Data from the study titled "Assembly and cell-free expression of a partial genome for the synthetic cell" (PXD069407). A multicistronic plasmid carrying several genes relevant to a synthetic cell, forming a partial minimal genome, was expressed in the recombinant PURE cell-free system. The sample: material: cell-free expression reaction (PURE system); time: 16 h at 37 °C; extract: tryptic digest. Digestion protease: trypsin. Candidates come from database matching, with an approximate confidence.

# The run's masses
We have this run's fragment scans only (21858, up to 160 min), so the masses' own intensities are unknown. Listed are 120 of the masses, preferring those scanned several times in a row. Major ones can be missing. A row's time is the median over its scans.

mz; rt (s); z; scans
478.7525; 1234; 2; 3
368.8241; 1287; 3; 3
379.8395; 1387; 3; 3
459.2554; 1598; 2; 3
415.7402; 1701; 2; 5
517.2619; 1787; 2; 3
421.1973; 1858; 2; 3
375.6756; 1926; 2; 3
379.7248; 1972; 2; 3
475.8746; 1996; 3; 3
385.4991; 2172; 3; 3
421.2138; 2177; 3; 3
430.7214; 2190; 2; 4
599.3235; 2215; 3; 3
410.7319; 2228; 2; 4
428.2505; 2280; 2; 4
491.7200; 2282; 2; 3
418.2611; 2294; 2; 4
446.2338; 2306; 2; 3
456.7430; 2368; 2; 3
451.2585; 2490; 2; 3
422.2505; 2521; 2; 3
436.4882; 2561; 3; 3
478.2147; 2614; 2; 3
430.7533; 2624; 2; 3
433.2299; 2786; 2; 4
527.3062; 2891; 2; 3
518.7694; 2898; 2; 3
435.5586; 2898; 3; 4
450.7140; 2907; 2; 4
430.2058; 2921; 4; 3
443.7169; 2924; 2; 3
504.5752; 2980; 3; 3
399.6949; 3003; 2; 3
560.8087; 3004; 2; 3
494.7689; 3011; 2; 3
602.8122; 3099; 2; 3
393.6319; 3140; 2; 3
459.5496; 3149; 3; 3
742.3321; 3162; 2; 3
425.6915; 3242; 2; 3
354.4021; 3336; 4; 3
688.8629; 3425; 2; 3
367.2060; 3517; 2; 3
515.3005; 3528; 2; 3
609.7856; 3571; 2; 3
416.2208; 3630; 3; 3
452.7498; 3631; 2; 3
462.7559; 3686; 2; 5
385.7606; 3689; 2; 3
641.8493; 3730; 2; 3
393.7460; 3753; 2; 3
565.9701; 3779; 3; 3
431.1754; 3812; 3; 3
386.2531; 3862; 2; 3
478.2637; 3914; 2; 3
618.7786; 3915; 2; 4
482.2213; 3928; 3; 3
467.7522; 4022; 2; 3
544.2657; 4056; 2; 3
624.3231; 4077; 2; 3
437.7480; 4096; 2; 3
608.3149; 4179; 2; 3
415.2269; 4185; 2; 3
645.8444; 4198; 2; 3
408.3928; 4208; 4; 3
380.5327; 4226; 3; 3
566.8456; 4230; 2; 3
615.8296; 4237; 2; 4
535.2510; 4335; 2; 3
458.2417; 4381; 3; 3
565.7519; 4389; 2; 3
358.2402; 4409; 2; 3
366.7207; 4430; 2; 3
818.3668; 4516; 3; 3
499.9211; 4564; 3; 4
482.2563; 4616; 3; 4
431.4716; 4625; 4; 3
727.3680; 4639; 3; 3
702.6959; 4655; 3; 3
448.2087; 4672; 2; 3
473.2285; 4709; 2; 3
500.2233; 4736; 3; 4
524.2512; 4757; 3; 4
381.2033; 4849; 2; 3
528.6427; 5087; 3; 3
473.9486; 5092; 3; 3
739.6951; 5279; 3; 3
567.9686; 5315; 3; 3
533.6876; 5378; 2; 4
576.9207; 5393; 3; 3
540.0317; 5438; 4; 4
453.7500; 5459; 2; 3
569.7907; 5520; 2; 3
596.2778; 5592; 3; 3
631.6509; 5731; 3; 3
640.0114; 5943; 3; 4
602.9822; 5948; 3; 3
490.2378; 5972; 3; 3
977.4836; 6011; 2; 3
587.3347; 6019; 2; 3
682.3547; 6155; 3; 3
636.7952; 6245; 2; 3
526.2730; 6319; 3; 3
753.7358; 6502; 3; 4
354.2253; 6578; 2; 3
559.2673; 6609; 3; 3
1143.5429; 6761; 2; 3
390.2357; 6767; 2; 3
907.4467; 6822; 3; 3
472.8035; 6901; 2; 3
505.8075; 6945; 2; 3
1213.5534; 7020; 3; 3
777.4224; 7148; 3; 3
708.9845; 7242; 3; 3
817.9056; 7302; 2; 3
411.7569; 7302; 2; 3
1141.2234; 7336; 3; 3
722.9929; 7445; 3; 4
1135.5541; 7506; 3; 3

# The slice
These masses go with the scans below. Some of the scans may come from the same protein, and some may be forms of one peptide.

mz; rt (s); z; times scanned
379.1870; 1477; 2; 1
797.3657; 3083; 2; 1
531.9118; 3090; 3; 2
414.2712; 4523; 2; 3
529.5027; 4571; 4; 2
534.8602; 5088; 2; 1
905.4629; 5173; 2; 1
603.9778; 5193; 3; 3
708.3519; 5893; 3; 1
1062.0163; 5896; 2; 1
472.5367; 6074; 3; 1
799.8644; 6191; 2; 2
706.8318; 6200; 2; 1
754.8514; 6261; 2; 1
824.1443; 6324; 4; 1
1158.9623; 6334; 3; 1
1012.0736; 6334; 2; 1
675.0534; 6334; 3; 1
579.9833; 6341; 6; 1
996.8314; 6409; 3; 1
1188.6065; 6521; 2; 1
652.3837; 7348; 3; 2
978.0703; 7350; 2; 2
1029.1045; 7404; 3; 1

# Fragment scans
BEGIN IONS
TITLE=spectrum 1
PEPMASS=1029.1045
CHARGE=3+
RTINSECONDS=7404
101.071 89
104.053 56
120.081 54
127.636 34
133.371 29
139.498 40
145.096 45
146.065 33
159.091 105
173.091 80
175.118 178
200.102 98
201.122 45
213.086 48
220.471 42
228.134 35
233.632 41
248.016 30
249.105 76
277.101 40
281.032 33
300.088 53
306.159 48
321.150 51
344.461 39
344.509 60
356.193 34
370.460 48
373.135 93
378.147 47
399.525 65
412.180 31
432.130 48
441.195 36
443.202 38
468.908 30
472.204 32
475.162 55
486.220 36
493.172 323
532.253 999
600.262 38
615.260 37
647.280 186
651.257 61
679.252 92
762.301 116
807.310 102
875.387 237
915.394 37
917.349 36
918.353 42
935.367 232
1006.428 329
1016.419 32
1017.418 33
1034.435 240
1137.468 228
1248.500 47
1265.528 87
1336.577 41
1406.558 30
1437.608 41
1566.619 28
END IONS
Interpreted peaks: [(175.118, "y1 +R"), (306.159, "y2 +M"), (532.253, "y4 +PE"), (647.280, "y5 +D"), (762.301, "y6 +D"), (875.387, "y7 +L"), (1006.428, "y8 +M"), (1137.468, "y9 +M"), (1265.528, "y10 +Q"), (1437.608, "y12 +TA"), (277.101, "b2 +[+26.0157]-CF"), (378.147, "b3 +T"), (493.172, "b4 +D"), (679.252, "b5 +W"), (807.310, "b6 +Q"), (935.367, "b7 +Q"), (1034.435, "b8 +V"), (1406.558, "b11 +QED"), (1248.500, "y10-NH3"), (475.162, "b4-H2O"), (917.349, "b7-H2O"), (1016.419, "b8-H2O"), (1017.418, "b8-NH3"), (249.105, "a2"), (651.257, "a5"), (145.096, "int TA-CO"), (173.091, "int TA"), (200.102, "int AQ"), (213.086, "int DP"), (228.134, "int QV"), (356.193, "int QQV"), (373.135, "int QED"), (441.195, "int LDDP"), (443.202, "int WQQ"), (472.204, "int VQED"), (486.220, "int QEDI"), (101.071, "immonium Q"), (104.053, "immonium M"), (120.081, "immonium F"), (159.091, "immonium W"), (918.353, "b7-H2O isotope")]
Peptide: [+26.0157]-CFTDWQQVQEDIETAQMMLDDPEMR
Confidence in the match: probable, 85%
Source protein: Peptide chain release factor 1 (prfA, P0A7I2, Escherichia coli)

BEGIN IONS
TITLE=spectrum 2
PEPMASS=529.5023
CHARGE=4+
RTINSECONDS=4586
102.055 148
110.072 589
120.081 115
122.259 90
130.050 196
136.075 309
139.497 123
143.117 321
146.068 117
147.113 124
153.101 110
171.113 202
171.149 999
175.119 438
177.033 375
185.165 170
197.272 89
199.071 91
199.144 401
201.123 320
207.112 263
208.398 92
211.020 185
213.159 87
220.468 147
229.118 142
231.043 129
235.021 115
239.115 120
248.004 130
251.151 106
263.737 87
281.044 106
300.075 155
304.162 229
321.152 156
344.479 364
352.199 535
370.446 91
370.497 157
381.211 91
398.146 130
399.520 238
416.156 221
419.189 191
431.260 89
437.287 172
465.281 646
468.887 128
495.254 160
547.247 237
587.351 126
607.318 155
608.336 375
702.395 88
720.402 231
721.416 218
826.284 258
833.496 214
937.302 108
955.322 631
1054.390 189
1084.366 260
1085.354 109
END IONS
Interpreted peaks: [(175.119, "y1 +R"), (304.162, "y2 +E"), (419.189, "y3 +D"), (547.247, "y4 +Q"), (955.322, "y5 +C[+305.0682]"), (1084.366, "y6 +E"), (352.199, "b3 +ITH"), (465.281, "b4 +L"), (720.402, "b7 +PTG"), (833.496, "b8 +I"), (702.395, "b7-H2O"), (437.287, "a4"), (102.055, "immonium E"), (110.072, "immonium H")]
Peptide: ITHLPTGIVVEC[+305.0682]QDER
Confidence in the match: probable, 90%
Source protein: Peptide chain release factor 1 (prfA, P0A7I2, Escherichia coli)

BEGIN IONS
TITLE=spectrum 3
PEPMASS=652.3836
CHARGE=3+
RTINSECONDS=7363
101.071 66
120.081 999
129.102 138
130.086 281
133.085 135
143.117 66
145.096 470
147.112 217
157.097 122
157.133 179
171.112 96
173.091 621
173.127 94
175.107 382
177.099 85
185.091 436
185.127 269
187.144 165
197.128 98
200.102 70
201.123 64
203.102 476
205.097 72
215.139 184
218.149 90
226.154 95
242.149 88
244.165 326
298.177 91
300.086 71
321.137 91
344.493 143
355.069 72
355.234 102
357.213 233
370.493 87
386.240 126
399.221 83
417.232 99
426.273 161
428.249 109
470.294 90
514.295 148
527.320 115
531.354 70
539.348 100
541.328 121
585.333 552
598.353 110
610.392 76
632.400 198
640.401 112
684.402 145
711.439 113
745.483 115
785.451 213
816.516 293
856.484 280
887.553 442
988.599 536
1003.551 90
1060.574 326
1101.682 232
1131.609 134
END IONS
Interpreted peaks: [(147.112, "y1 +K"), (244.165, "y2 +P"), (386.240, "y4 +AA"), (514.295, "y5 +Q"), (585.333, "y6 +A"), (684.402, "y7 +V"), (785.451, "y8 +T"), (856.484, "y9 +A"), (1003.551, "y10 +F"), (1060.574, "y11 +G"), (1131.609, "y12 +A"), (173.091, "b2 +TA"), (357.213, "b4 +IA"), (470.294, "b5 +I"), (541.328, "b6 +A"), (640.401, "b7 +V"), (711.439, "b8 +A"), (129.102, "y1-H2O"), (130.086, "y1-NH3"), (226.154, "y2-H2O"), (298.177, "y3-NH3"), (145.096, "a2"), (143.117, "int AV-CO"), (157.133, "int AI-CO"), (171.112, "int AV"), (173.127, "int TV-CO"), (185.127, "int AI"), (200.102, "int AQ"), (201.123, "int TV"), (205.097, "int GF"), (242.149, "int AVA"), (355.234, "int AIAV"), (101.071, "immonium Q"), (120.081, "immonium F")]
Peptide: TAIAIAVALAGFATVAQAAPK
Confidence in the match: confident, 99%
Source protein: Outer membrane protein A (ompA, P0A911, Escherichia coli)
Looks chimeric with: TTLTAAITTVLAK, charge 2, m/z 652.40; its peaks: b2 203.102, y2 218.149, b4 417.232, y7 745.483, y8 816.516, y9 887.553, y10 988.599, y11 1101.682

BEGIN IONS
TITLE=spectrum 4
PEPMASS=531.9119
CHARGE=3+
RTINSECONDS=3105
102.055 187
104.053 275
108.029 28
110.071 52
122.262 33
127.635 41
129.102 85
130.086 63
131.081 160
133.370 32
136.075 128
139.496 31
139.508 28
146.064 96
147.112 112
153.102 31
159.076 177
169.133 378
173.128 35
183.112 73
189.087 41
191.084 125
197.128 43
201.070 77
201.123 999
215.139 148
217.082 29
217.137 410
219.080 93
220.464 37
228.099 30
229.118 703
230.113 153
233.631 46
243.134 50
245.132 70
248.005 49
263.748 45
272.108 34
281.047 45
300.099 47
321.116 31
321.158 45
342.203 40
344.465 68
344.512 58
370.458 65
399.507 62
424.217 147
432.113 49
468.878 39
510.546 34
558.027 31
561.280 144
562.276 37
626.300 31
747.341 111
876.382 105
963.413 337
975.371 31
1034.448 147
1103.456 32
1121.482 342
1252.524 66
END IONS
Interpreted peaks: [(147.112, "y1 +K"), (424.217, "y4 +GGY"), (561.280, "y5 +H"), (747.341, "y7 +GE"), (876.382, "y8 +E"), (963.413, "y9 +S"), (1034.448, "y10 +A"), (1121.482, "y11 +S"), (1252.524, "y12 +M"), (229.118, "b2 +VE"), (342.203, "b3 +I"), (129.102, "y1-H2O"), (130.086, "y1-NH3"), (201.123, "a2"), (131.081, "int SA-CO"), (159.076, "int SA"), (189.087, "int SE-CO"), (191.084, "int MS-CO"), (201.070, "int MS-H2O"), (215.139, "int EI-CO"), (217.082, "int SE"), (217.137, "int IM-CO"), (219.080, "int MS"), (243.134, "int EI"), (245.132, "int IM"), (102.055, "immonium E"), (104.053, "immonium M"), (110.071, "immonium H"), (136.075, "immonium Y")]
Peptide: VEIMSASEGEHGGYK
Confidence in the match: confident, 99%
Source protein: Peptide chain release factor 1 (prfA, P0A7I2, Escherichia coli)

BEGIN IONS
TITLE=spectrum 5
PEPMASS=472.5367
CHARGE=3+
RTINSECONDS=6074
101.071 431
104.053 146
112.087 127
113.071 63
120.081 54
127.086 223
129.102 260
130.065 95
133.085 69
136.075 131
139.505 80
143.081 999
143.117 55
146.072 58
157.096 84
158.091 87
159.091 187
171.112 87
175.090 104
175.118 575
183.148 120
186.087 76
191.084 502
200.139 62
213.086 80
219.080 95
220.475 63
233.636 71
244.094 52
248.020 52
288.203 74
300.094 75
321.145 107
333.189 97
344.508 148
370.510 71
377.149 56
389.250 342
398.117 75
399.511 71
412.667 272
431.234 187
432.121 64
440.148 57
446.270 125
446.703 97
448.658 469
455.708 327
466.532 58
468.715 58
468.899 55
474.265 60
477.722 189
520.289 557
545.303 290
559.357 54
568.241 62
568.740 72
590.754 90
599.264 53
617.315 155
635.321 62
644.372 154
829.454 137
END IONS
Interpreted peaks: [(175.118, "y1 +R"), (389.250, "y3 +LT"), (520.289, "y4 +M"), (635.321, "y5 +D"), (599.264, "y10 2+"), (219.080, "b2 +SM"), (158.091, "y1-NH3"), (617.315, "y5-H2O"), (590.754, "y10-NH3 2+"), (191.084, "a2"), (466.532, "parent-H2O 3+"), (101.071, "immonium Q"), (104.053, "immonium M"), (112.087, "immonium R-NH3")]
Peptide: SMQDPIADMLTR with a calcium ion in place of two protons (+37.947 Da) (unlocalised)
Confidence in the match: possible, 40%
Source protein: Small ribosomal subunit protein uS8 (rpsH, P0A7W9, Escherichia coli), if the peptide is right

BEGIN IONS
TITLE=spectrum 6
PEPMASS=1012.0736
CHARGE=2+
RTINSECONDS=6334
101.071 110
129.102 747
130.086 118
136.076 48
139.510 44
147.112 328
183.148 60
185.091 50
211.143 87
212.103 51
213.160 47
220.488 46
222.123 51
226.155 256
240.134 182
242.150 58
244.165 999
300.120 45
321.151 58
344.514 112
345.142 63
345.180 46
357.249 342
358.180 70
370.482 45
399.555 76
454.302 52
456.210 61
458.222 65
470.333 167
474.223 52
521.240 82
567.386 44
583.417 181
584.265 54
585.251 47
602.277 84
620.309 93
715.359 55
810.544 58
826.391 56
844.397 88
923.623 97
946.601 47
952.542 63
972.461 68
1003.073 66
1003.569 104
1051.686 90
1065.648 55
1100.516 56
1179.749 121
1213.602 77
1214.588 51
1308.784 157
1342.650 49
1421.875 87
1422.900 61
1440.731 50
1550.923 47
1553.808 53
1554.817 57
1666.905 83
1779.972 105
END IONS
Interpreted peaks: [(147.112, "y1 +K"), (244.165, "y2 +P"), (357.249, "y3 +L"), (470.333, "y4 +L"), (583.417, "y5 +L"), (810.544, "y7 +QV"), (923.623, "y8 +L"), (1051.686, "y9 +Q"), (1179.749, "y10 +Q"), (1308.784, "y11 +E"), (1421.875, "y12 +L"), (345.180, "b3 +EKS"), (474.223, "b4 +E"), (602.277, "b5 +Q"), (715.359, "b6 +L"), (844.397, "b7 +E"), (972.461, "b8 +Q"), (1100.516, "b9 +Q"), (1213.602, "b10 +L"), (1440.731, "b12 +QV"), (1553.808, "b13 +L"), (1666.905, "b14 +L"), (1779.972, "b15 +L"), (129.102, "y1-H2O"), (130.086, "y1-NH3"), (226.155, "y2-H2O"), (240.134, "b2-H2O"), (456.210, "b4-H2O"), (584.265, "b5-H2O"), (585.251, "b5-NH3"), (826.391, "b7-H2O"), (1003.073, "parent-H2O 2+"), (1003.569, "parent-NH3 2+"), (183.148, "int LP-CO"), (211.143, "int LP"), (213.160, "int VL"), (242.150, "int QL"), (345.142, "int SEQ"), (454.302, "int LQVL"), (458.222, "int SEQL"), (101.071, "immonium Q"), (1554.817, "b13 isotope")]
Peptide: EKSEQLEQQLQVLLLPK
Confidence in the match: confident, 99%
Source protein: Peptide chain release factor 1 (prfA, P0A7I2, Escherichia coli)

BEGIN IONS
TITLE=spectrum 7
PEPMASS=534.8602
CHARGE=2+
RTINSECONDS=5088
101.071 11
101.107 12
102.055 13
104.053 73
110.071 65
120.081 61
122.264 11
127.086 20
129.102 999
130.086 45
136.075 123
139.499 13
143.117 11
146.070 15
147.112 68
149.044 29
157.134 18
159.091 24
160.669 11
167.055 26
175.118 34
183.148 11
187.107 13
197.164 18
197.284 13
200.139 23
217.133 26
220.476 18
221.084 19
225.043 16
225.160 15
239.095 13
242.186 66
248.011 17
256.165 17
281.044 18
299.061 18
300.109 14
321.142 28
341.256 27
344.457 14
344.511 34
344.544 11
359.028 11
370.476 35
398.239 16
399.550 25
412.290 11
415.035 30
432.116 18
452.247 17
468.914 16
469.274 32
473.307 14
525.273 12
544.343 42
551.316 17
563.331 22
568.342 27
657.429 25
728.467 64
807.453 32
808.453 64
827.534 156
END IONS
Interpreted peaks: [(147.112, "y1 +K"), (473.307, "y4 +NVL"), (544.343, "y5 +A"), (657.429, "y6 +I"), (728.467, "y7 +A"), (827.534, "y8 +V"), (242.186, "b2 +LK"), (341.256, "b3 +V"), (412.290, "b4 +A"), (129.102, "y1-H2O"), (130.086, "y1-NH3"), (225.160, "b2-NH3"), (101.107, "immonium K")]
Peptide: LKVAIANVLK
Confidence in the match: confident, 99%
Source protein: Small ribosomal subunit protein uS8 (rpsH, P0A7W9, Escherichia coli)

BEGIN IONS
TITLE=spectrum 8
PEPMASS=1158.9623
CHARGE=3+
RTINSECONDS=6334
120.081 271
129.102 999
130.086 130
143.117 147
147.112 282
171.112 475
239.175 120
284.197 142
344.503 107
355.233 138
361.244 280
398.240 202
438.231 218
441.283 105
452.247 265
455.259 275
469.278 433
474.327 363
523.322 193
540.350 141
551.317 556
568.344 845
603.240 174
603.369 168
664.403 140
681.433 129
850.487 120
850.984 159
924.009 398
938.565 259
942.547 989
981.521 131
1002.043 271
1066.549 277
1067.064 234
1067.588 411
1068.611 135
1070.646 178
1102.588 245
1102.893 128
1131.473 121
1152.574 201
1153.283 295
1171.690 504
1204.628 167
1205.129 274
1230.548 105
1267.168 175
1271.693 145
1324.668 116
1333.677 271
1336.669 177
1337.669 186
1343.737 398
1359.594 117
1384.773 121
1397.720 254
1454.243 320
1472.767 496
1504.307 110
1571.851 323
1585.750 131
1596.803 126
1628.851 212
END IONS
Interpreted peaks: [(147.112, "y1 +K"), (361.244, "y3 +TL"), (474.327, "y4 +L"), (603.369, "y5 +E"), (942.547, "y8 +PEL"), (1070.646, "y9 +K"), (1171.690, "y10 +T"), (1343.737, "y12 +GD"), (1472.767, "y13 +E"), (1571.851, "y14 +V"), (924.009, "y16 2+ +FK"), (981.521, "y17 2+ +D"), (1102.588, "y19 2+ +IE"), (1204.628, "y21 2+ +GF"), (1333.677, "y23 2+ +EE"), (1397.720, "y24 2+ +K"), (171.112, "b2 +VA"), (284.197, "b3 +I"), (355.233, "b4 +A"), (469.278, "b5 +N"), (568.344, "b6 +V"), (681.433, "b7 +L"), (938.565, "b9 +KE"), (1271.693, "b12 +EGF"), (1384.773, "b13 +I"), (1628.851, "b15 +ED"), (1002.043, "b18 2+ +FKV"), (1267.168, "b23 2+"), (129.102, "y1-H2O"), (130.086, "y1-NH3"), (1324.668, "y23-H2O 2+"), (452.247, "b5-NH3"), (551.317, "b6-NH3"), (664.403, "b7-NH3"), (143.117, "a2"), (441.283, "a5"), (540.350, "a6"), (1153.283, "parent-NH3 3+"), (398.240, "int IANV"), (120.081, "immonium F"), (1205.129, "y21 2+ isotope")]
Peptide: VAIANVLKEEGFIEDFKVEGDTKPELELTLK
Confidence in the match: confident, 99%
Source protein: Small ribosomal subunit protein uS8 (rpsH, P0A7W9, Escherichia coli)

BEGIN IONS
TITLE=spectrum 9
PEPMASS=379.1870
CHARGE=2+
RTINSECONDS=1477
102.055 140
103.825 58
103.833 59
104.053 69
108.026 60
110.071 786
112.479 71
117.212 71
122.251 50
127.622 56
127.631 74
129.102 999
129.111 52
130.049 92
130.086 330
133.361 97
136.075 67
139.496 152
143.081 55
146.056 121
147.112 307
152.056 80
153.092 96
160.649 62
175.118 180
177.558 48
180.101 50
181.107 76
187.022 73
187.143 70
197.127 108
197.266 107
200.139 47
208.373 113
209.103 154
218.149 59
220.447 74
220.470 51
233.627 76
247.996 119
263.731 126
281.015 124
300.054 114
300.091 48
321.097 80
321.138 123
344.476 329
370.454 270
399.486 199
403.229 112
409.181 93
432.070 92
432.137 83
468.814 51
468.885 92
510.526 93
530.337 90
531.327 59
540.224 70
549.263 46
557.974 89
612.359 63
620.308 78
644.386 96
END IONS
Interpreted peaks: [(147.112, "y1 +K"), (218.149, "y2 +A"), (549.263, "y5 +AEM"), (620.308, "y6 +A"), (209.103, "b2 +HA"), (409.181, "b4 +AE"), (540.224, "b5 +M"), (129.102, "y1-H2O"), (130.086, "y1-NH3"), (200.139, "y2-H2O"), (181.107, "a2"), (102.055, "immonium E"), (104.053, "immonium M"), (110.071, "immonium H")]
Peptide: HAAEMAK
Confidence in the match: probable, 95%
Source protein: Peptide chain release factor 1 (prfA, P0A7I2, Escherichia coli)

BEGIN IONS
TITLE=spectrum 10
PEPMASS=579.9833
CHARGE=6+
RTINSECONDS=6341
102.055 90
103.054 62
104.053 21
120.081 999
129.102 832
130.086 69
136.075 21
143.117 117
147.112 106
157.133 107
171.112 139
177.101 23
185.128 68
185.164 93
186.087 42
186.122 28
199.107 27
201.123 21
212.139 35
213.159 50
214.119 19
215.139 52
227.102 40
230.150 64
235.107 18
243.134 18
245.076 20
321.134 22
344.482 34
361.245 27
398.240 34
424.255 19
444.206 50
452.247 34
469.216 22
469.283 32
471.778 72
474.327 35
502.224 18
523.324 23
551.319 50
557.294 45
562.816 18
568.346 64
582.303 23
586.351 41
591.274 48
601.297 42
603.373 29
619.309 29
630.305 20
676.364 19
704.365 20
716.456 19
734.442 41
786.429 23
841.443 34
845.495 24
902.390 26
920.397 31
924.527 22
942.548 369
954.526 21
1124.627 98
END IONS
The same neutral mass as scan 8, in a different charge state and at about the same time. Recurring here: scan 8's b2, b5, b6, y1, y3, y4, y5 and y8.
Interpreted peaks: [(147.112, "y1 +K"), (361.245, "y3 +TL"), (474.327, "y4 +L"), (603.373, "y5 +E"), (716.456, "y6 +L"), (845.495, "y7 +E"), (942.548, "y8 +P"), (471.778, "y8 2+"), (586.351, "y10 2+ +TK"), (786.429, "y14 2+"), (171.112, "b2 +VA"), (469.283, "b5 +IAN"), (568.346, "b6 +V"), (1124.627, "b11"), (562.816, "b11 2+"), (129.102, "y1-H2O"), (130.086, "y1-NH3"), (924.527, "y8-H2O"), (452.247, "b5-NH3"), (551.319, "b6-NH3"), (143.117, "a2"), (157.133, "int AI-CO"), (185.128, "int AI"), (185.164, "int VL-CO"), (186.087, "int AN"), (186.122, "int NV-CO"), (199.107, "int PE-CO"), (212.139, "int TK-H2O"), (213.159, "int VL"), (214.119, "int NV"), (215.139, "int LT"), (227.102, "int PE"), (230.150, "int TK"), (243.134, "int IE"), (245.076, "int ED"), (398.240, "int IANV"), (444.206, "int KEEG"), (102.055, "immonium E"), (120.081, "immonium F")]
Peptide: VAIANVLKEEGFIEDFKVEGDTKPELELTLK
Confidence in the match: probable, 90%
Source protein: Small ribosomal subunit protein uS8 (rpsH, P0A7W9, Escherichia coli)

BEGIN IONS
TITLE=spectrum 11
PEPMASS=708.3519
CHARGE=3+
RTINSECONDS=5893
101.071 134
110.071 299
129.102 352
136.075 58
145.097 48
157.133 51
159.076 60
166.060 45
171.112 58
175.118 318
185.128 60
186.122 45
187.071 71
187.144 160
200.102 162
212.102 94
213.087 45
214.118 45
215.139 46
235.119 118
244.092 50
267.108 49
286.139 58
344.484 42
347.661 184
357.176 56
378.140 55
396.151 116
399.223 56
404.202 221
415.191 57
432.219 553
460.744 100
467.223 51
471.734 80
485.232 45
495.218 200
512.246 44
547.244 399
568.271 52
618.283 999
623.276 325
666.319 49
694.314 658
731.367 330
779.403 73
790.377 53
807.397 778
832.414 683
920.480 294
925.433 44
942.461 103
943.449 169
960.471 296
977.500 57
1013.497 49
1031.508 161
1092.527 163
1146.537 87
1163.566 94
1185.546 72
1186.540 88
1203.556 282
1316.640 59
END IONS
Interpreted peaks: [(175.118, "y1 +R"), (432.219, "y3 +QE"), (547.244, "y4 +D"), (618.283, "y5 +A"), (731.367, "y6 +I"), (832.414, "y7 +T"), (960.471, "y8 +Q"), (1031.508, "y9 +A"), (1146.537, "y10 +D"), (1203.556, "y11 +G"), (1316.640, "y12 +L"), (267.108, "b2 +HE"), (396.151, "b3 +E"), (495.218, "b4 +V"), (623.276, "b5 +Q"), (694.314, "b6 +A"), (347.661, "b6 2+"), (807.397, "b7 +L"), (404.202, "b7 2+"), (920.480, "b8 +L"), (460.744, "b8 2+"), (977.500, "b9 +G"), (1092.527, "b10 +D"), (1163.566, "b11 +A"), (415.191, "y3-NH3"), (942.461, "y8-H2O"), (943.449, "y8-NH3"), (471.734, "y8-H2O 2+"), (1013.497, "y9-H2O"), (1185.546, "y11-H2O"), (1186.540, "y11-NH3"), (378.140, "b3-H2O"), (790.377, "b7-NH3"), (467.223, "a4"), (666.319, "a6"), (779.403, "a7"), (157.133, "int AL-CO"), (159.076, "int DA-CO"), (171.112, "int LG"), (185.128, "int AL"), (187.071, "int DA"), (187.144, "int TI-CO"), (200.102, "int QA"), (215.139, "int TI"), (244.092, "int DQ"), (286.139, "int LGD"), (357.176, "int EVQ"), (399.223, "int LLGD"), (101.071, "immonium Q"), (110.071, "immonium H")]
Peptide: HEEVQALLGDAQTIADQER
Confidence in the match: confident, 99%
Source protein: Peptide chain release factor 1 (prfA, P0A7I2, Escherichia coli)

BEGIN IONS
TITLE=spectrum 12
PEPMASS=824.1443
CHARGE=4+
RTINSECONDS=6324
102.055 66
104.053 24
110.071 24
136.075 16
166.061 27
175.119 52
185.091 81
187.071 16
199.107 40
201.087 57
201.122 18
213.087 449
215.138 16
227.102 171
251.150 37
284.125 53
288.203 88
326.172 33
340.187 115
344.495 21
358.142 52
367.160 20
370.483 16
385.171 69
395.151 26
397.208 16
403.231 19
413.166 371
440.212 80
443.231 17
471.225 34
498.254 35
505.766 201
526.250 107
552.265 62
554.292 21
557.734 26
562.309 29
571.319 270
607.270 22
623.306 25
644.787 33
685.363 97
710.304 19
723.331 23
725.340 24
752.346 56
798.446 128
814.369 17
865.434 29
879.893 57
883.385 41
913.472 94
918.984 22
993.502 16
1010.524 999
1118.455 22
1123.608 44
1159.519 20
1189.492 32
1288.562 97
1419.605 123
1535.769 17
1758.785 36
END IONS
Interpreted peaks: [(175.119, "y1 +R"), (288.203, "y2 +L"), (403.231, "y3 +D"), (571.319, "y5 +PA"), (685.363, "y6 +N"), (798.446, "y7 +I"), (913.472, "y8 +D"), (1010.524, "y9 +P"), (505.766, "y9 2+"), (1123.608, "y10 +L"), (562.309, "y10 2+"), (1535.769, "y14"), (251.150, "b2 +IH"), (1118.455, "b8"), (1189.492, "b9 +A"), (1288.562, "b10 +V"), (644.787, "b10 2+"), (1419.605, "b11 +M"), (710.304, "b11 2+"), (1758.785, "b14 +PEL"), (879.893, "b14 2+"), (554.292, "y5-NH3"), (993.502, "y9-NH3"), (185.091, "int PD-CO"), (187.071, "int DA"), (199.107, "int PE-CO"), (201.087, "int AE"), (201.122, "int TV"), (213.087, "int PD"), (227.102, "int PE"), (284.125, "int PDA"), (326.172, "int LPD"), (340.187, "int PEL"), (358.142, "int MPE"), (397.208, "int LPDA"), (413.166, "int PDAE"), (440.212, "int PDIN"), (471.225, "int MPEL"), (526.250, "int PDAEL"), (552.265, "int PELPD"), (623.306, "int PELPDA"), (102.055, "immonium E"), (104.053, "immonium M"), (110.071, "immonium H")]
Peptide: IHTSAC[+305.0682]TVAVMPELPDAELPDINPADLR
Confidence in the match: likely, 80%
Source protein: Peptide chain release factor 1 (prfA, P0A7I2, Escherichia coli), if the peptide is right

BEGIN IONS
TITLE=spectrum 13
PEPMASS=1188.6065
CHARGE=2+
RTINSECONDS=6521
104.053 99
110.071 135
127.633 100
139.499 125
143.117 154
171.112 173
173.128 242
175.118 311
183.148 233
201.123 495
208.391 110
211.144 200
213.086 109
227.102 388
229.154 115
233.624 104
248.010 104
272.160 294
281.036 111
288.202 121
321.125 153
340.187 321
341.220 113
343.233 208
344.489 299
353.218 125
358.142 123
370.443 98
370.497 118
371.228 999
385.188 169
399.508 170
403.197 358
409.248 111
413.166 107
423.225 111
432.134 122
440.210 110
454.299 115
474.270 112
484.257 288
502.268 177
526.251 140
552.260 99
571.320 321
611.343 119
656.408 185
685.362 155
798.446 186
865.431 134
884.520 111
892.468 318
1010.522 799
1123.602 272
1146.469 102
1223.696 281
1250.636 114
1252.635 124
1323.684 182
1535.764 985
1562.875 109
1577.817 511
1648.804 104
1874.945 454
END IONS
Interpreted peaks: [(175.118, "y1 +R"), (288.202, "y2 +L"), (474.270, "y4 +AD"), (571.320, "y5 +P"), (685.362, "y6 +N"), (798.446, "y7 +I"), (1010.522, "y9 +PD"), (1123.602, "y10 +L"), (1323.684, "y12 +AE"), (1535.764, "y14 +PD"), (1874.945, "y17 +PEL"), (201.123, "b2 +TV"), (272.160, "b3 +A"), (371.228, "b4 +V"), (502.268, "b5 +M"), (353.218, "b4-H2O"), (484.257, "b5-H2O"), (173.128, "a2"), (343.233, "a4"), (143.117, "int VA-CO"), (171.112, "int VA"), (183.148, "int LP-CO"), (211.144, "int LP"), (213.086, "int PD"), (227.102, "int PE"), (340.187, "int PEL"), (358.142, "int MPE"), (413.166, "int PDAE"), (440.210, "int PDIN"), (526.251, "int PDAEL"), (104.053, "immonium M")]
Peptide: TVAVMPELPDAELPDINPADLR
Confidence in the match: confident, 99%
Source protein: Peptide chain release factor 1 (prfA, P0A7I2, Escherichia coli)

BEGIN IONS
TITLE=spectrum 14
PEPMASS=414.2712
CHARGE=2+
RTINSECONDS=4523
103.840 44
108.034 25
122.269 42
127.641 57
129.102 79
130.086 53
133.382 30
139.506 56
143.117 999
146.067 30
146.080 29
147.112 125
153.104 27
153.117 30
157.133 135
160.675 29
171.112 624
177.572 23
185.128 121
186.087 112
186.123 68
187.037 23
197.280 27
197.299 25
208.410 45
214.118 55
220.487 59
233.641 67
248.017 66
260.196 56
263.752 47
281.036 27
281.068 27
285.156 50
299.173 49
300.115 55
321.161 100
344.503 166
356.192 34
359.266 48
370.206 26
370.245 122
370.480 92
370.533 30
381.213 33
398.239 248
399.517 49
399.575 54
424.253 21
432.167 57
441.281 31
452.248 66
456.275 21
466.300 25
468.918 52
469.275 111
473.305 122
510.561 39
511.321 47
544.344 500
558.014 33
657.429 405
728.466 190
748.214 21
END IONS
Compared with scan 7, this peptide measures about 241.18 Da lighter. Shared peaks include scan 7's y1, y4, y5, y6 and y7. Shifted by that mass: scan 7's b4 to 171.112 (b2 here).
Interpreted peaks: [(147.112, "y1 +K"), (260.196, "y2 +L"), (359.266, "y3 +V"), (473.305, "y4 +N"), (544.344, "y5 +A"), (657.429, "y6 +I"), (728.466, "y7 +A"), (171.112, "b2 +VA"), (469.275, "b5 +IAN"), (129.102, "y1-H2O"), (130.086, "y1-NH3"), (456.275, "y4-NH3"), (153.104, "b2-H2O"), (452.248, "b5-NH3"), (143.117, "a2"), (441.281, "a5"), (157.133, "int AI-CO"), (185.128, "int AI"), (186.087, "int AN"), (186.123, "int NV-CO"), (214.118, "int NV"), (285.156, "int ANV"), (299.173, "int IAN"), (370.206, "int AIAN"), (398.239, "int IANV")]
Peptide: VAIANVLK
Confidence in the match: confident, 99%
Source protein: Small ribosomal subunit protein uS8 (rpsH, P0A7W9, Escherichia coli)

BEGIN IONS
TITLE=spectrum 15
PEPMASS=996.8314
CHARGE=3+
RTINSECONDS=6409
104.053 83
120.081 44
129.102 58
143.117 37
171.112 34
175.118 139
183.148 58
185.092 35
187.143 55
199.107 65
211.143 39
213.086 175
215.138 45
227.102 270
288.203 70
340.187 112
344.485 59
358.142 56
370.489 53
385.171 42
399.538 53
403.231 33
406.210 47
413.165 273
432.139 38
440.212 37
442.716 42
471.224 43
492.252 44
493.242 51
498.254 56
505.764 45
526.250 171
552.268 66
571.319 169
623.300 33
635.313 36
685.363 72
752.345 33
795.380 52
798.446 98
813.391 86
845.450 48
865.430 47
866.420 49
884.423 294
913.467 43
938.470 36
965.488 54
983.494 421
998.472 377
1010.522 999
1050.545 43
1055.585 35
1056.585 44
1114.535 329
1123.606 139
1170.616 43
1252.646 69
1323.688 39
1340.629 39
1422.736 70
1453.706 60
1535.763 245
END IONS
Against scan 13, the neutral mass is about 612.27 Da heavier. Recurring here: scan 13's y2, y5, y6, y7, y9, y10, y12 and y14. Shifted by that mass: scan 13's b2 to 813.391 (b8 here), b3 to 884.423 (b9 here), b4 to 983.494 (b10 here), b5 to 1114.535 (b11 here).
Interpreted peaks: [(175.118, "y1 +R"), (288.203, "y2 +L"), (403.231, "y3 +D"), (571.319, "y5 +PA"), (685.363, "y6 +N"), (798.446, "y7 +I"), (913.467, "y8 +D"), (1010.522, "y9 +P"), (505.764, "y9 2+"), (1123.606, "y10 +L"), (1252.646, "y11 +E"), (1323.688, "y12 +A"), (1535.763, "y14 +PD"), (813.391, "b8"), (884.423, "b9 +A"), (442.716, "b9 2+"), (983.494, "b10 +V"), (492.252, "b10 2+"), (1114.535, "b11 +M"), (1340.629, "b13 +PE"), (1453.706, "b14 +L"), (795.380, "b8-H2O"), (866.420, "b9-H2O"), (965.488, "b10-H2O"), (143.117, "int VA-CO"), (171.112, "int VA"), (183.148, "int LP-CO"), (185.092, "int PD-CO"), (199.107, "int PE-CO"), (211.143, "int LP"), (213.086, "int PD"), (227.102, "int PE"), (340.187, "int PEL"), (358.142, "int MPE"), (413.165, "int PDAE"), (440.212, "int PDIN"), (471.224, "int MPEL"), (526.250, "int PDAEL"), (552.268, "int PELPD"), (623.300, "int PELPDA"), (104.053, "immonium M")]
Peptide: IHTSACTVAVMPELPDAELPDINPADLR
Confidence in the match: confident, 99%
Source protein: Peptide chain release factor 1 (prfA, P0A7I2, Escherichia coli)

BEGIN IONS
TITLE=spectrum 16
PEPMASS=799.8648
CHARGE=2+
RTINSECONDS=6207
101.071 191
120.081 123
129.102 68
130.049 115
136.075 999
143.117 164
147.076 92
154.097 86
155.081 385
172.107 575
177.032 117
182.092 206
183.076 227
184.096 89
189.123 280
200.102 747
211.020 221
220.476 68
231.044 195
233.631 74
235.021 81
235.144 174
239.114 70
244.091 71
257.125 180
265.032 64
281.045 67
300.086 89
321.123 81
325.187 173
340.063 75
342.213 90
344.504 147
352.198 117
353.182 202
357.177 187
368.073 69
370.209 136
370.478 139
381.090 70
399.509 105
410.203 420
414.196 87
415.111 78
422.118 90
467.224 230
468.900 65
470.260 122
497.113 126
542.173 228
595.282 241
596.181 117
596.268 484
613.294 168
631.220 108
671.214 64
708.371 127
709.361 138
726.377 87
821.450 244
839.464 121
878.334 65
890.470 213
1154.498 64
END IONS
Interpreted peaks: [(189.123, "y2 +VA"), (200.102, "b2 +QA"), (257.125, "b3 +G"), (370.209, "b4 +L"), (613.294, "b7 +GGE"), (726.377, "b8 +I"), (839.464, "b9 +I"), (1154.498, "y8-H2O"), (182.092, "b2-H2O"), (183.076, "b2-NH3"), (239.114, "b3-H2O"), (352.198, "b4-H2O"), (353.182, "b4-NH3"), (410.203, "b5-NH3"), (467.224, "b6-NH3"), (595.282, "b7-H2O"), (596.268, "b7-NH3"), (708.371, "b8-H2O"), (709.361, "b8-NH3"), (821.450, "b9-H2O"), (101.071, "a1"), (172.107, "a2"), (342.213, "a4"), (244.091, "int GGE"), (357.177, "int LGGE"), (671.214, "int C[+305.0682]YV"), (136.075, "immonium Y")]
Peptide: QAGLGGEIIC[+305.0682]YVA
Confidence in the match: probable, 90%
Source protein: Small ribosomal subunit protein uS8 (rpsH, P0A7W9, Escherichia coli)

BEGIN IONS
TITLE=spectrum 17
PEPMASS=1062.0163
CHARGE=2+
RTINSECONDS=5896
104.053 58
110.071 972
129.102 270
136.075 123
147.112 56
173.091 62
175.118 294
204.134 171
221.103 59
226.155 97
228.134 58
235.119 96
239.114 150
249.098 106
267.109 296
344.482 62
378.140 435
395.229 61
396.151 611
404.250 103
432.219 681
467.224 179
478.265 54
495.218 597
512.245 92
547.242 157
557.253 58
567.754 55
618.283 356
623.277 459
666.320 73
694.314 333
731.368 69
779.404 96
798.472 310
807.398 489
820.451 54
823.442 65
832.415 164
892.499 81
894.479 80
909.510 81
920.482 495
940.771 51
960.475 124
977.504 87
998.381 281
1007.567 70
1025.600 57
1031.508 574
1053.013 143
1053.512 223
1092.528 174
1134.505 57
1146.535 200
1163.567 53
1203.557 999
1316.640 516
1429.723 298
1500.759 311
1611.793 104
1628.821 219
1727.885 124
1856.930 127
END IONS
The same neutral mass as scan 11, at another charge and at about the same time. Shared peaks include scan 11's y5, y6, y7, y8, y9, y10, y11 and y12.
Interpreted peaks: [(175.118, "y1 +R"), (432.219, "y3 +QE"), (547.242, "y4 +D"), (618.283, "y5 +A"), (731.368, "y6 +I"), (832.415, "y7 +T"), (960.475, "y8 +Q"), (1031.508, "y9 +A"), (1146.535, "y10 +D"), (1203.557, "y11 +G"), (1316.640, "y12 +L"), (1429.723, "y13 +L"), (1500.759, "y14 +A"), (1628.821, "y15 +Q"), (1727.885, "y16 +V"), (1856.930, "y17 +E"), (267.109, "b2 +HE"), (396.151, "b3 +E"), (495.218, "b4 +V"), (623.277, "b5 +Q"), (694.314, "b6 +A"), (807.398, "b7 +L"), (920.482, "b8 +L"), (977.504, "b9 +G"), (1092.528, "b10 +D"), (1163.567, "b11 +A"), (1611.793, "y15-NH3"), (249.098, "b2-H2O"), (378.140, "b3-H2O"), (239.114, "a2"), (467.224, "a4"), (666.320, "a6"), (779.404, "a7"), (1053.013, "parent-H2O 2+"), (1053.512, "parent-NH3 2+"), (228.134, "int VQ"), (110.071, "immonium H")]
Peptide: HEEVQALLGDAQTIADQER
Confidence in the match: probable, 90%
Source protein: Peptide chain release factor 1 (prfA, P0A7I2, Escherichia coli)

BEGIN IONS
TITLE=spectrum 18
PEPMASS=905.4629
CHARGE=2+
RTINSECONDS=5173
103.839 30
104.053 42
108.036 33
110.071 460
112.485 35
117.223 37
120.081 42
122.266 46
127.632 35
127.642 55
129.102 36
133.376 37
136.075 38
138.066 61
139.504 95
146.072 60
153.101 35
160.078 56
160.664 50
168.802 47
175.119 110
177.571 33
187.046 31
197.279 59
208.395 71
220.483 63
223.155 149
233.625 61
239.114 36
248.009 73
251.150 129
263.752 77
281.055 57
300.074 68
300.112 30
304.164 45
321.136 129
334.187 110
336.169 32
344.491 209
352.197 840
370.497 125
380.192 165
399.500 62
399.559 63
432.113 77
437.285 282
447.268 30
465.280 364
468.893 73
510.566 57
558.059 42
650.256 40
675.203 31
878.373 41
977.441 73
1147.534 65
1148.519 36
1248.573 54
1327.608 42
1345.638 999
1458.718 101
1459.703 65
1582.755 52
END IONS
Against scan 2, the neutral mass is about 305.07 Da lighter. Shared peaks include that scan's b3, b4, y1 and y2. Shifted by that mass: scan 2's y5 to 650.256.
Interpreted peaks: [(175.119, "y1 +R"), (304.164, "y2 +E"), (650.256, "y5 +CQD"), (878.373, "y7 +VE"), (977.441, "y8 +V"), (1147.534, "y10 +GI"), (1248.573, "y11 +T"), (1345.638, "y12 +P"), (1458.718, "y13 +L"), (352.197, "b3 +ITH"), (465.280, "b4 +L"), (1327.608, "y12-H2O"), (334.187, "b3-H2O"), (447.268, "b4-H2O"), (437.285, "a4"), (223.155, "int HL-CO"), (239.114, "int TH"), (251.150, "int HL"), (110.071, "immonium H")]
Peptide: ITHLPTGIVVECQDER
Confidence in the match: confident, 99%
Source protein: Peptide chain release factor 1 (prfA, P0A7I2, Escherichia coli)

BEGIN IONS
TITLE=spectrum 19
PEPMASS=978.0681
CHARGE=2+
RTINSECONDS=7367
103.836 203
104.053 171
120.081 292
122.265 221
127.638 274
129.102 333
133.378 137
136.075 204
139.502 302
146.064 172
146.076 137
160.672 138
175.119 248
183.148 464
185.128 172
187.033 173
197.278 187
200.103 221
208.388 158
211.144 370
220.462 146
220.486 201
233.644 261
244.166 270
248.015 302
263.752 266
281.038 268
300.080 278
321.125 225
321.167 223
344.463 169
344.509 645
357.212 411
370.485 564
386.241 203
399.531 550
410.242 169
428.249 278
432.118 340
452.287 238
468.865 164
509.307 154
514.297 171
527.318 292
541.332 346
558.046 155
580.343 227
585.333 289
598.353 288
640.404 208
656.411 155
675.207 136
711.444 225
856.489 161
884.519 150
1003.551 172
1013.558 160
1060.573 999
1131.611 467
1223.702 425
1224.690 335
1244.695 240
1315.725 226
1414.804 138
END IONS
Same neutral mass as scan 3, in a different charge state and at about the same time. Shared peaks include scan 3's y2, y4, y5, y6, y9, y10, y11 and y12.
Interpreted peaks: [(244.166, "y2 +PK"), (386.241, "y4 +AA"), (514.297, "y5 +Q"), (585.333, "y6 +A"), (856.489, "y9 +ATV"), (1003.551, "y10 +F"), (1060.573, "y11 +G"), (1131.611, "y12 +A"), (1244.695, "y13 +L"), (1315.725, "y14 +A"), (1414.804, "y15 +V"), (357.212, "b4"), (541.332, "b6 +IA"), (640.404, "b7 +V"), (711.444, "b8 +A"), (129.102, "y1-H2O"), (452.287, "b5-H2O"), (120.081, "immonium F")]
Peptide: TAIAIAVALAGFATVAQAAPK
Confidence in the match: confident, 99%
Source protein: Outer membrane protein A (ompA, P0A911, Escherichia coli)

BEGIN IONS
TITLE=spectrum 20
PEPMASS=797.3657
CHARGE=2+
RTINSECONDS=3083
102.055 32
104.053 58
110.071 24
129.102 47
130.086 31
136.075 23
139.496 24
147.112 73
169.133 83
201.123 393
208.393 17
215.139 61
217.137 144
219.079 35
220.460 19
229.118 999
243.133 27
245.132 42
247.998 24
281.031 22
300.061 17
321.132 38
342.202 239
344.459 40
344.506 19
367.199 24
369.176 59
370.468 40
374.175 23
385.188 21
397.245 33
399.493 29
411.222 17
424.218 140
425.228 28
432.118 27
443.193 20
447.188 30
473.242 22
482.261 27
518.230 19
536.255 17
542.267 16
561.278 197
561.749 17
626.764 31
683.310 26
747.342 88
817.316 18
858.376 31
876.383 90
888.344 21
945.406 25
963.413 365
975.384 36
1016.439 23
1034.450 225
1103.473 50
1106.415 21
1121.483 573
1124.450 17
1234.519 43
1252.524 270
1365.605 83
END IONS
Same neutral mass as scan 4, in a different charge state and at about the same time. Shared peaks include that scan's y4, y5, y7, y8, y9, y10, y11 and y12.
Interpreted peaks: [(147.112, "y1 +K"), (367.199, "y3 +GY"), (424.218, "y4 +G"), (561.278, "y5 +H"), (747.342, "y7 +GE"), (374.175, "y7 2+"), (876.383, "y8 +E"), (963.413, "y9 +S"), (1034.450, "y10 +A"), (1121.483, "y11 +S"), (1252.524, "y12 +M"), (626.764, "y12 2+"), (1365.605, "y13 +I"), (683.310, "y13 2+"), (229.118, "b2 +VE"), (342.202, "b3 +I"), (473.242, "b4 +M"), (129.102, "y1-H2O"), (130.086, "y1-NH3"), (858.376, "y8-H2O"), (945.406, "y9-H2O"), (1016.439, "y10-H2O"), (1103.473, "y11-H2O"), (1234.519, "y12-H2O"), (542.267, "b5-H2O"), (201.123, "a2"), (215.139, "int EI-CO"), (217.137, "int IM-CO"), (219.079, "int MS"), (243.133, "int EI"), (245.132, "int IM"), (102.055, "immonium E"), (104.053, "immonium M"), (110.071, "immonium H"), (136.075, "immonium Y")]
Peptide: VEIMSASEGEHGGYK
Confidence in the match: confident, 99%
Source protein: Peptide chain release factor 1 (prfA, P0A7I2, Escherichia coli)

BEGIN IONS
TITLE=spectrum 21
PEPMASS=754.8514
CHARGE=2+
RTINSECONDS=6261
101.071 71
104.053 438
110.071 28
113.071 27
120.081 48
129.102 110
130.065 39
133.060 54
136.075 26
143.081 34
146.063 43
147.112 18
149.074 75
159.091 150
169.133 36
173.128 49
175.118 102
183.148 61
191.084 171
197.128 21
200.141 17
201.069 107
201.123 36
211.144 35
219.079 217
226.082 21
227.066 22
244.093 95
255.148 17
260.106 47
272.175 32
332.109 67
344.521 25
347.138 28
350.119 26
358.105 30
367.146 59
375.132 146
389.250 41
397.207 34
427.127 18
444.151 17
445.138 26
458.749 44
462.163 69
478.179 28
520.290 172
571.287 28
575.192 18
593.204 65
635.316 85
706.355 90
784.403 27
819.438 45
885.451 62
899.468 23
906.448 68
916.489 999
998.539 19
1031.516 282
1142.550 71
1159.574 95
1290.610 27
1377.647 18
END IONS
Interpreted peaks: [(175.118, "y1 +R"), (389.250, "y3 +LT"), (520.290, "y4 +M"), (635.316, "y5 +D"), (706.355, "y6 +A"), (819.438, "y7 +I"), (916.489, "y8 +P"), (458.749, "y8 2+"), (1031.516, "y9 +D"), (1159.574, "y10 +Q"), (1290.610, "y11 +M"), (1377.647, "y12 +S"), (219.079, "b2 +MS"), (350.119, "b3 +M"), (478.179, "b4 +Q"), (593.204, "b5 +D"), (899.468, "y8-NH3"), (1142.550, "y10-NH3"), (571.287, "y10-H2O 2+"), (201.069, "b2-H2O"), (332.109, "b3-H2O"), (575.192, "b5-H2O"), (191.084, "a2"), (183.148, "int PI-CO"), (211.144, "int PI"), (244.093, "int QD"), (260.106, "int MQ"), (347.138, "int SMQ"), (375.132, "int MQD"), (397.207, "int DPIA"), (462.163, "int SMQD"), (101.071, "immonium Q"), (104.053, "immonium M")]
Peptide: MSMQDPIADMLTR
Confidence in the match: confident, 99%
Source protein: Small ribosomal subunit protein uS8 (rpsH, P0A7W9, Escherichia coli)

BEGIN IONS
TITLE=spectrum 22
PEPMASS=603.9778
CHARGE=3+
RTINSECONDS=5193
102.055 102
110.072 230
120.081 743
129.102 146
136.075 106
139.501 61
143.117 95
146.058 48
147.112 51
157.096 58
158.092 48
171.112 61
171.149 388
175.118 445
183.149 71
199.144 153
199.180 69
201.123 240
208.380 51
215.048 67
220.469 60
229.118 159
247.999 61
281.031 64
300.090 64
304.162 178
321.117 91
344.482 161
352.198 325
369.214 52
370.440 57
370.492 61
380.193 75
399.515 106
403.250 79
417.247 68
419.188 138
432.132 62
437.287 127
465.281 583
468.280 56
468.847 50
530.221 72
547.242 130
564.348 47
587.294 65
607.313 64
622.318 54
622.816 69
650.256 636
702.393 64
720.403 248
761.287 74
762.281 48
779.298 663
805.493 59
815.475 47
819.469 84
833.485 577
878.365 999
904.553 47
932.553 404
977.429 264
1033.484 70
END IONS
Same neutral mass as scan 18, in a different charge state and at about the same time. Shared peaks include that scan's b3, b4, y1, y2, y5, y7 and y8.
Interpreted peaks: [(175.118, "y1 +R"), (304.162, "y2 +E"), (419.188, "y3 +D"), (547.242, "y4 +Q"), (650.256, "y5 +C"), (779.298, "y6 +E"), (878.365, "y7 +V"), (977.429, "y8 +V"), (352.198, "b3 +ITH"), (465.281, "b4 +L"), (720.403, "b7 +PTG"), (833.485, "b8 +I"), (417.247, "b8 2+"), (932.553, "b9 +V"), (158.092, "y1-NH3"), (530.221, "y4-NH3"), (761.287, "y6-H2O"), (702.393, "b7-H2O"), (815.475, "b8-H2O"), (437.287, "a4"), (805.493, "a8"), (143.117, "int GI-CO"), (171.112, "int GI"), (171.149, "int VV-CO"), (199.144, "int VV"), (201.123, "int VE-CO"), (229.118, "int VE"), (369.214, "int LPTG"), (468.280, "int PTGIV"), (102.055, "immonium E"), (110.072, "immonium H")]
Peptide: ITHLPTGIVVECQDER
Confidence in the match: confident, 99%
Source protein: Peptide chain release factor 1 (prfA, P0A7I2, Escherichia coli)

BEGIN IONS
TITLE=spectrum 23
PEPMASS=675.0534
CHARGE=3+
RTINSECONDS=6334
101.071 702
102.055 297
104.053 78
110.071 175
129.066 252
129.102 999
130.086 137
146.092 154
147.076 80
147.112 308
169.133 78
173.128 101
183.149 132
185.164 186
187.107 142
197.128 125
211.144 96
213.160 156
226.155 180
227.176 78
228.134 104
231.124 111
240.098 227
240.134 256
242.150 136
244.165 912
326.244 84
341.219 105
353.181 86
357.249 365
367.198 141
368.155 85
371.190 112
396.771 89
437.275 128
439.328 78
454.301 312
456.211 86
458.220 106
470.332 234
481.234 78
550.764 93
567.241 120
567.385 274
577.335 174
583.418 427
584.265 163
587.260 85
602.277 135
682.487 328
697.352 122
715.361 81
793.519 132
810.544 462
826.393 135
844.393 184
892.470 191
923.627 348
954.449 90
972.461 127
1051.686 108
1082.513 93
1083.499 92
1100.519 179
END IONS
The same neutral mass as scan 6, in a different charge state and at about the same time. The peaks in common include scan 6's y1, y2, y3, y4, y5, y7, y8 and y9.
Interpreted peaks: [(147.112, "y1 +K"), (244.165, "y2 +P"), (357.249, "y3 +L"), (470.332, "y4 +L"), (583.418, "y5 +L"), (682.487, "y6 +V"), (810.544, "y7 +Q"), (923.627, "y8 +L"), (1051.686, "y9 +Q"), (602.277, "b5"), (715.361, "b6 +L"), (972.461, "b8 +EQ"), (1100.519, "b9 +Q"), (550.764, "b9 2+"), (129.102, "y1-H2O"), (130.086, "y1-NH3"), (226.155, "y2-H2O"), (793.519, "y7-NH3"), (240.134, "b2-H2O"), (456.211, "b4-H2O"), (584.265, "b5-H2O"), (697.352, "b6-H2O"), (826.393, "b7-H2O"), (954.449, "b8-H2O"), (1082.513, "b9-H2O"), (1083.499, "b9-NH3"), (102.055, "a1"), (183.149, "int LP-CO"), (185.164, "int VL-CO"), (211.144, "int LP"), (213.160, "int VL"), (227.176, "int LL"), (228.134, "int QV"), (242.150, "int QL"), (326.244, "int VLL"), (341.219, "int LQV"), (353.181, "int EQL-H2O"), (371.190, "int EQL"), (439.328, "int VLLL"), (454.301, "int LQVL"), (458.220, "int SEQL"), (101.071, "immonium Q")]
Peptide: EKSEQLEQQLQVLLLPK
Confidence in the match: confident, 99%
Source protein: Peptide chain release factor 1 (prfA, P0A7I2, Escherichia coli)

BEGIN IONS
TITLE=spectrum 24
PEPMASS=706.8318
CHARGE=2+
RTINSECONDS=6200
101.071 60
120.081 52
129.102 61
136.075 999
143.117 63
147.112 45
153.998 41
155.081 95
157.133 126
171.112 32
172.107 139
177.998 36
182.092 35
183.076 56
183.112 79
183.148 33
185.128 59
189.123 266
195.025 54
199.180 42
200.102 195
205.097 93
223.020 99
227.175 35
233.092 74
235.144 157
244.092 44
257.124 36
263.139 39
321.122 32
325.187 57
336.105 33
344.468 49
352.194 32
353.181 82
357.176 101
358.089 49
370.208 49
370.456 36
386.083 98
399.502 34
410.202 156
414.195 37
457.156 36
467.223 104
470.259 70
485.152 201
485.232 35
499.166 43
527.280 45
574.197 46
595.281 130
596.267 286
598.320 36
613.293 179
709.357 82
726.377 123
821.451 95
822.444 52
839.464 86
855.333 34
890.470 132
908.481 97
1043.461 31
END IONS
Against scan 16, the neutral mass is about 186.07 Da lighter. The peaks in common include scan 16's b2, b3, b4, b7, b8, b9 and y2.
Interpreted peaks: [(189.123, "y2 +VA"), (574.197, "y4 +C[+119.0041]Y"), (1043.461, "y9"), (200.102, "b2 +QA"), (257.124, "b3 +G"), (370.208, "b4 +L"), (613.293, "b7 +GGE"), (726.377, "b8 +I"), (839.464, "b9 +I"), (171.112, "y2-H2O"), (182.092, "b2-H2O"), (183.076, "b2-NH3"), (352.194, "b4-H2O"), (353.181, "b4-NH3"), (410.202, "b5-NH3"), (467.223, "b6-NH3"), (595.281, "b7-H2O"), (596.267, "b7-NH3"), (709.357, "b8-NH3"), (821.451, "b9-H2O"), (101.071, "a1"), (172.107, "a2"), (199.180, "int II-CO"), (227.175, "int II"), (235.144, "int YV-CO"), (244.092, "int GGE"), (263.139, "int YV"), (336.105, "int IC[+119.0041]"), (357.176, "int LGGE"), (358.089, "int C[+119.0041]Y-CO"), (386.083, "int C[+119.0041]Y"), (485.152, "int C[+119.0041]YV"), (499.166, "int IC[+119.0041]Y"), (136.075, "immonium Y")]
Peptide: QAGLGGEIIC[+119.0041]YVA
Confidence in the match: probable, 90%
Source protein: Small ribosomal subunit protein uS8 (rpsH, P0A7W9, Escherichia coli)

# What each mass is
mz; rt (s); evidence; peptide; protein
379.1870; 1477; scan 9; HAAEMAK; prfA
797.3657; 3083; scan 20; VEIMSASEGEHGGYK; prfA
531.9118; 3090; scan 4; VEIMSASEGEHGGYK; prfA
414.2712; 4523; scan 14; VAIANVLK; rpsH
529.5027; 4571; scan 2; ITHLPTGIVVEC[+305.0682]QDER; prfA
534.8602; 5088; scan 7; LKVAIANVLK; rpsH
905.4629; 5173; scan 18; ITHLPTGIVVECQDER; prfA
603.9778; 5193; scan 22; ITHLPTGIVVECQDER; prfA
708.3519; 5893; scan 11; HEEVQALLGDAQTIADQER; prfA
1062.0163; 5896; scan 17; HEEVQALLGDAQTIADQER; prfA
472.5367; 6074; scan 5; SMQDPIADMLTR plus a calcium ion in place of two protons (+37.947 Da), site not determined (only a guess); rpsH, if the peptide is right
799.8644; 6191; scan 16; QAGLGGEIIC[+305.0682]YVA; rpsH
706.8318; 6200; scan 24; QAGLGGEIIC[+119.0041]YVA; rpsH
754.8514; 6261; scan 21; MSMQDPIADMLTR; rpsH
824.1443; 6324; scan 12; IHTSAC[+305.0682]TVAVMPELPDAELPDINPADLR (uncertain); prfA, if the peptide is right
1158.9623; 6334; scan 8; VAIANVLKEEGFIEDFKVEGDTKPELELTLK; rpsH
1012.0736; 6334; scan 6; EKSEQLEQQLQVLLLPK; prfA
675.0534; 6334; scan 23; EKSEQLEQQLQVLLLPK; prfA
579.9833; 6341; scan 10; VAIANVLKEEGFIEDFKVEGDTKPELELTLK; rpsH
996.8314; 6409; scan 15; IHTSACTVAVMPELPDAELPDINPADLR; prfA
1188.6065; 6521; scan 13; TVAVMPELPDAELPDINPADLR; prfA
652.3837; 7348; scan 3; TAIAIAVALAGFATVAQAAPK; ompA
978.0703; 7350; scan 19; TAIAIAVALAGFATVAQAAPK; ompA
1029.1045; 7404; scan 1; [+26.0157]-CFTDWQQVQEDIETAQMMLDDPEMR; prfA

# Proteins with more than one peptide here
- Scans 1, 2, 4, 6, 9, 11, 13, 15, 17, 18, 20, 22 and 23: 8 peptides of Peptide chain release factor 1 (prfA, P0A7I2, Escherichia coli). These scans cover residues 16-34, 51-75, 87-103, 146-160, 196-223, 246-261 and 279-285 of its 360 residues. Scan 12 may belong here too.
- Scans 7, 8, 10, 14, 16, 21 and 24: 5 peptides of Small ribosomal subunit protein uS8 (rpsH, P0A7W9, Escherichia coli). These scans cover residues 1-13, 32-64 and 118-130 of its 130 residues. Scan 5 may belong here too.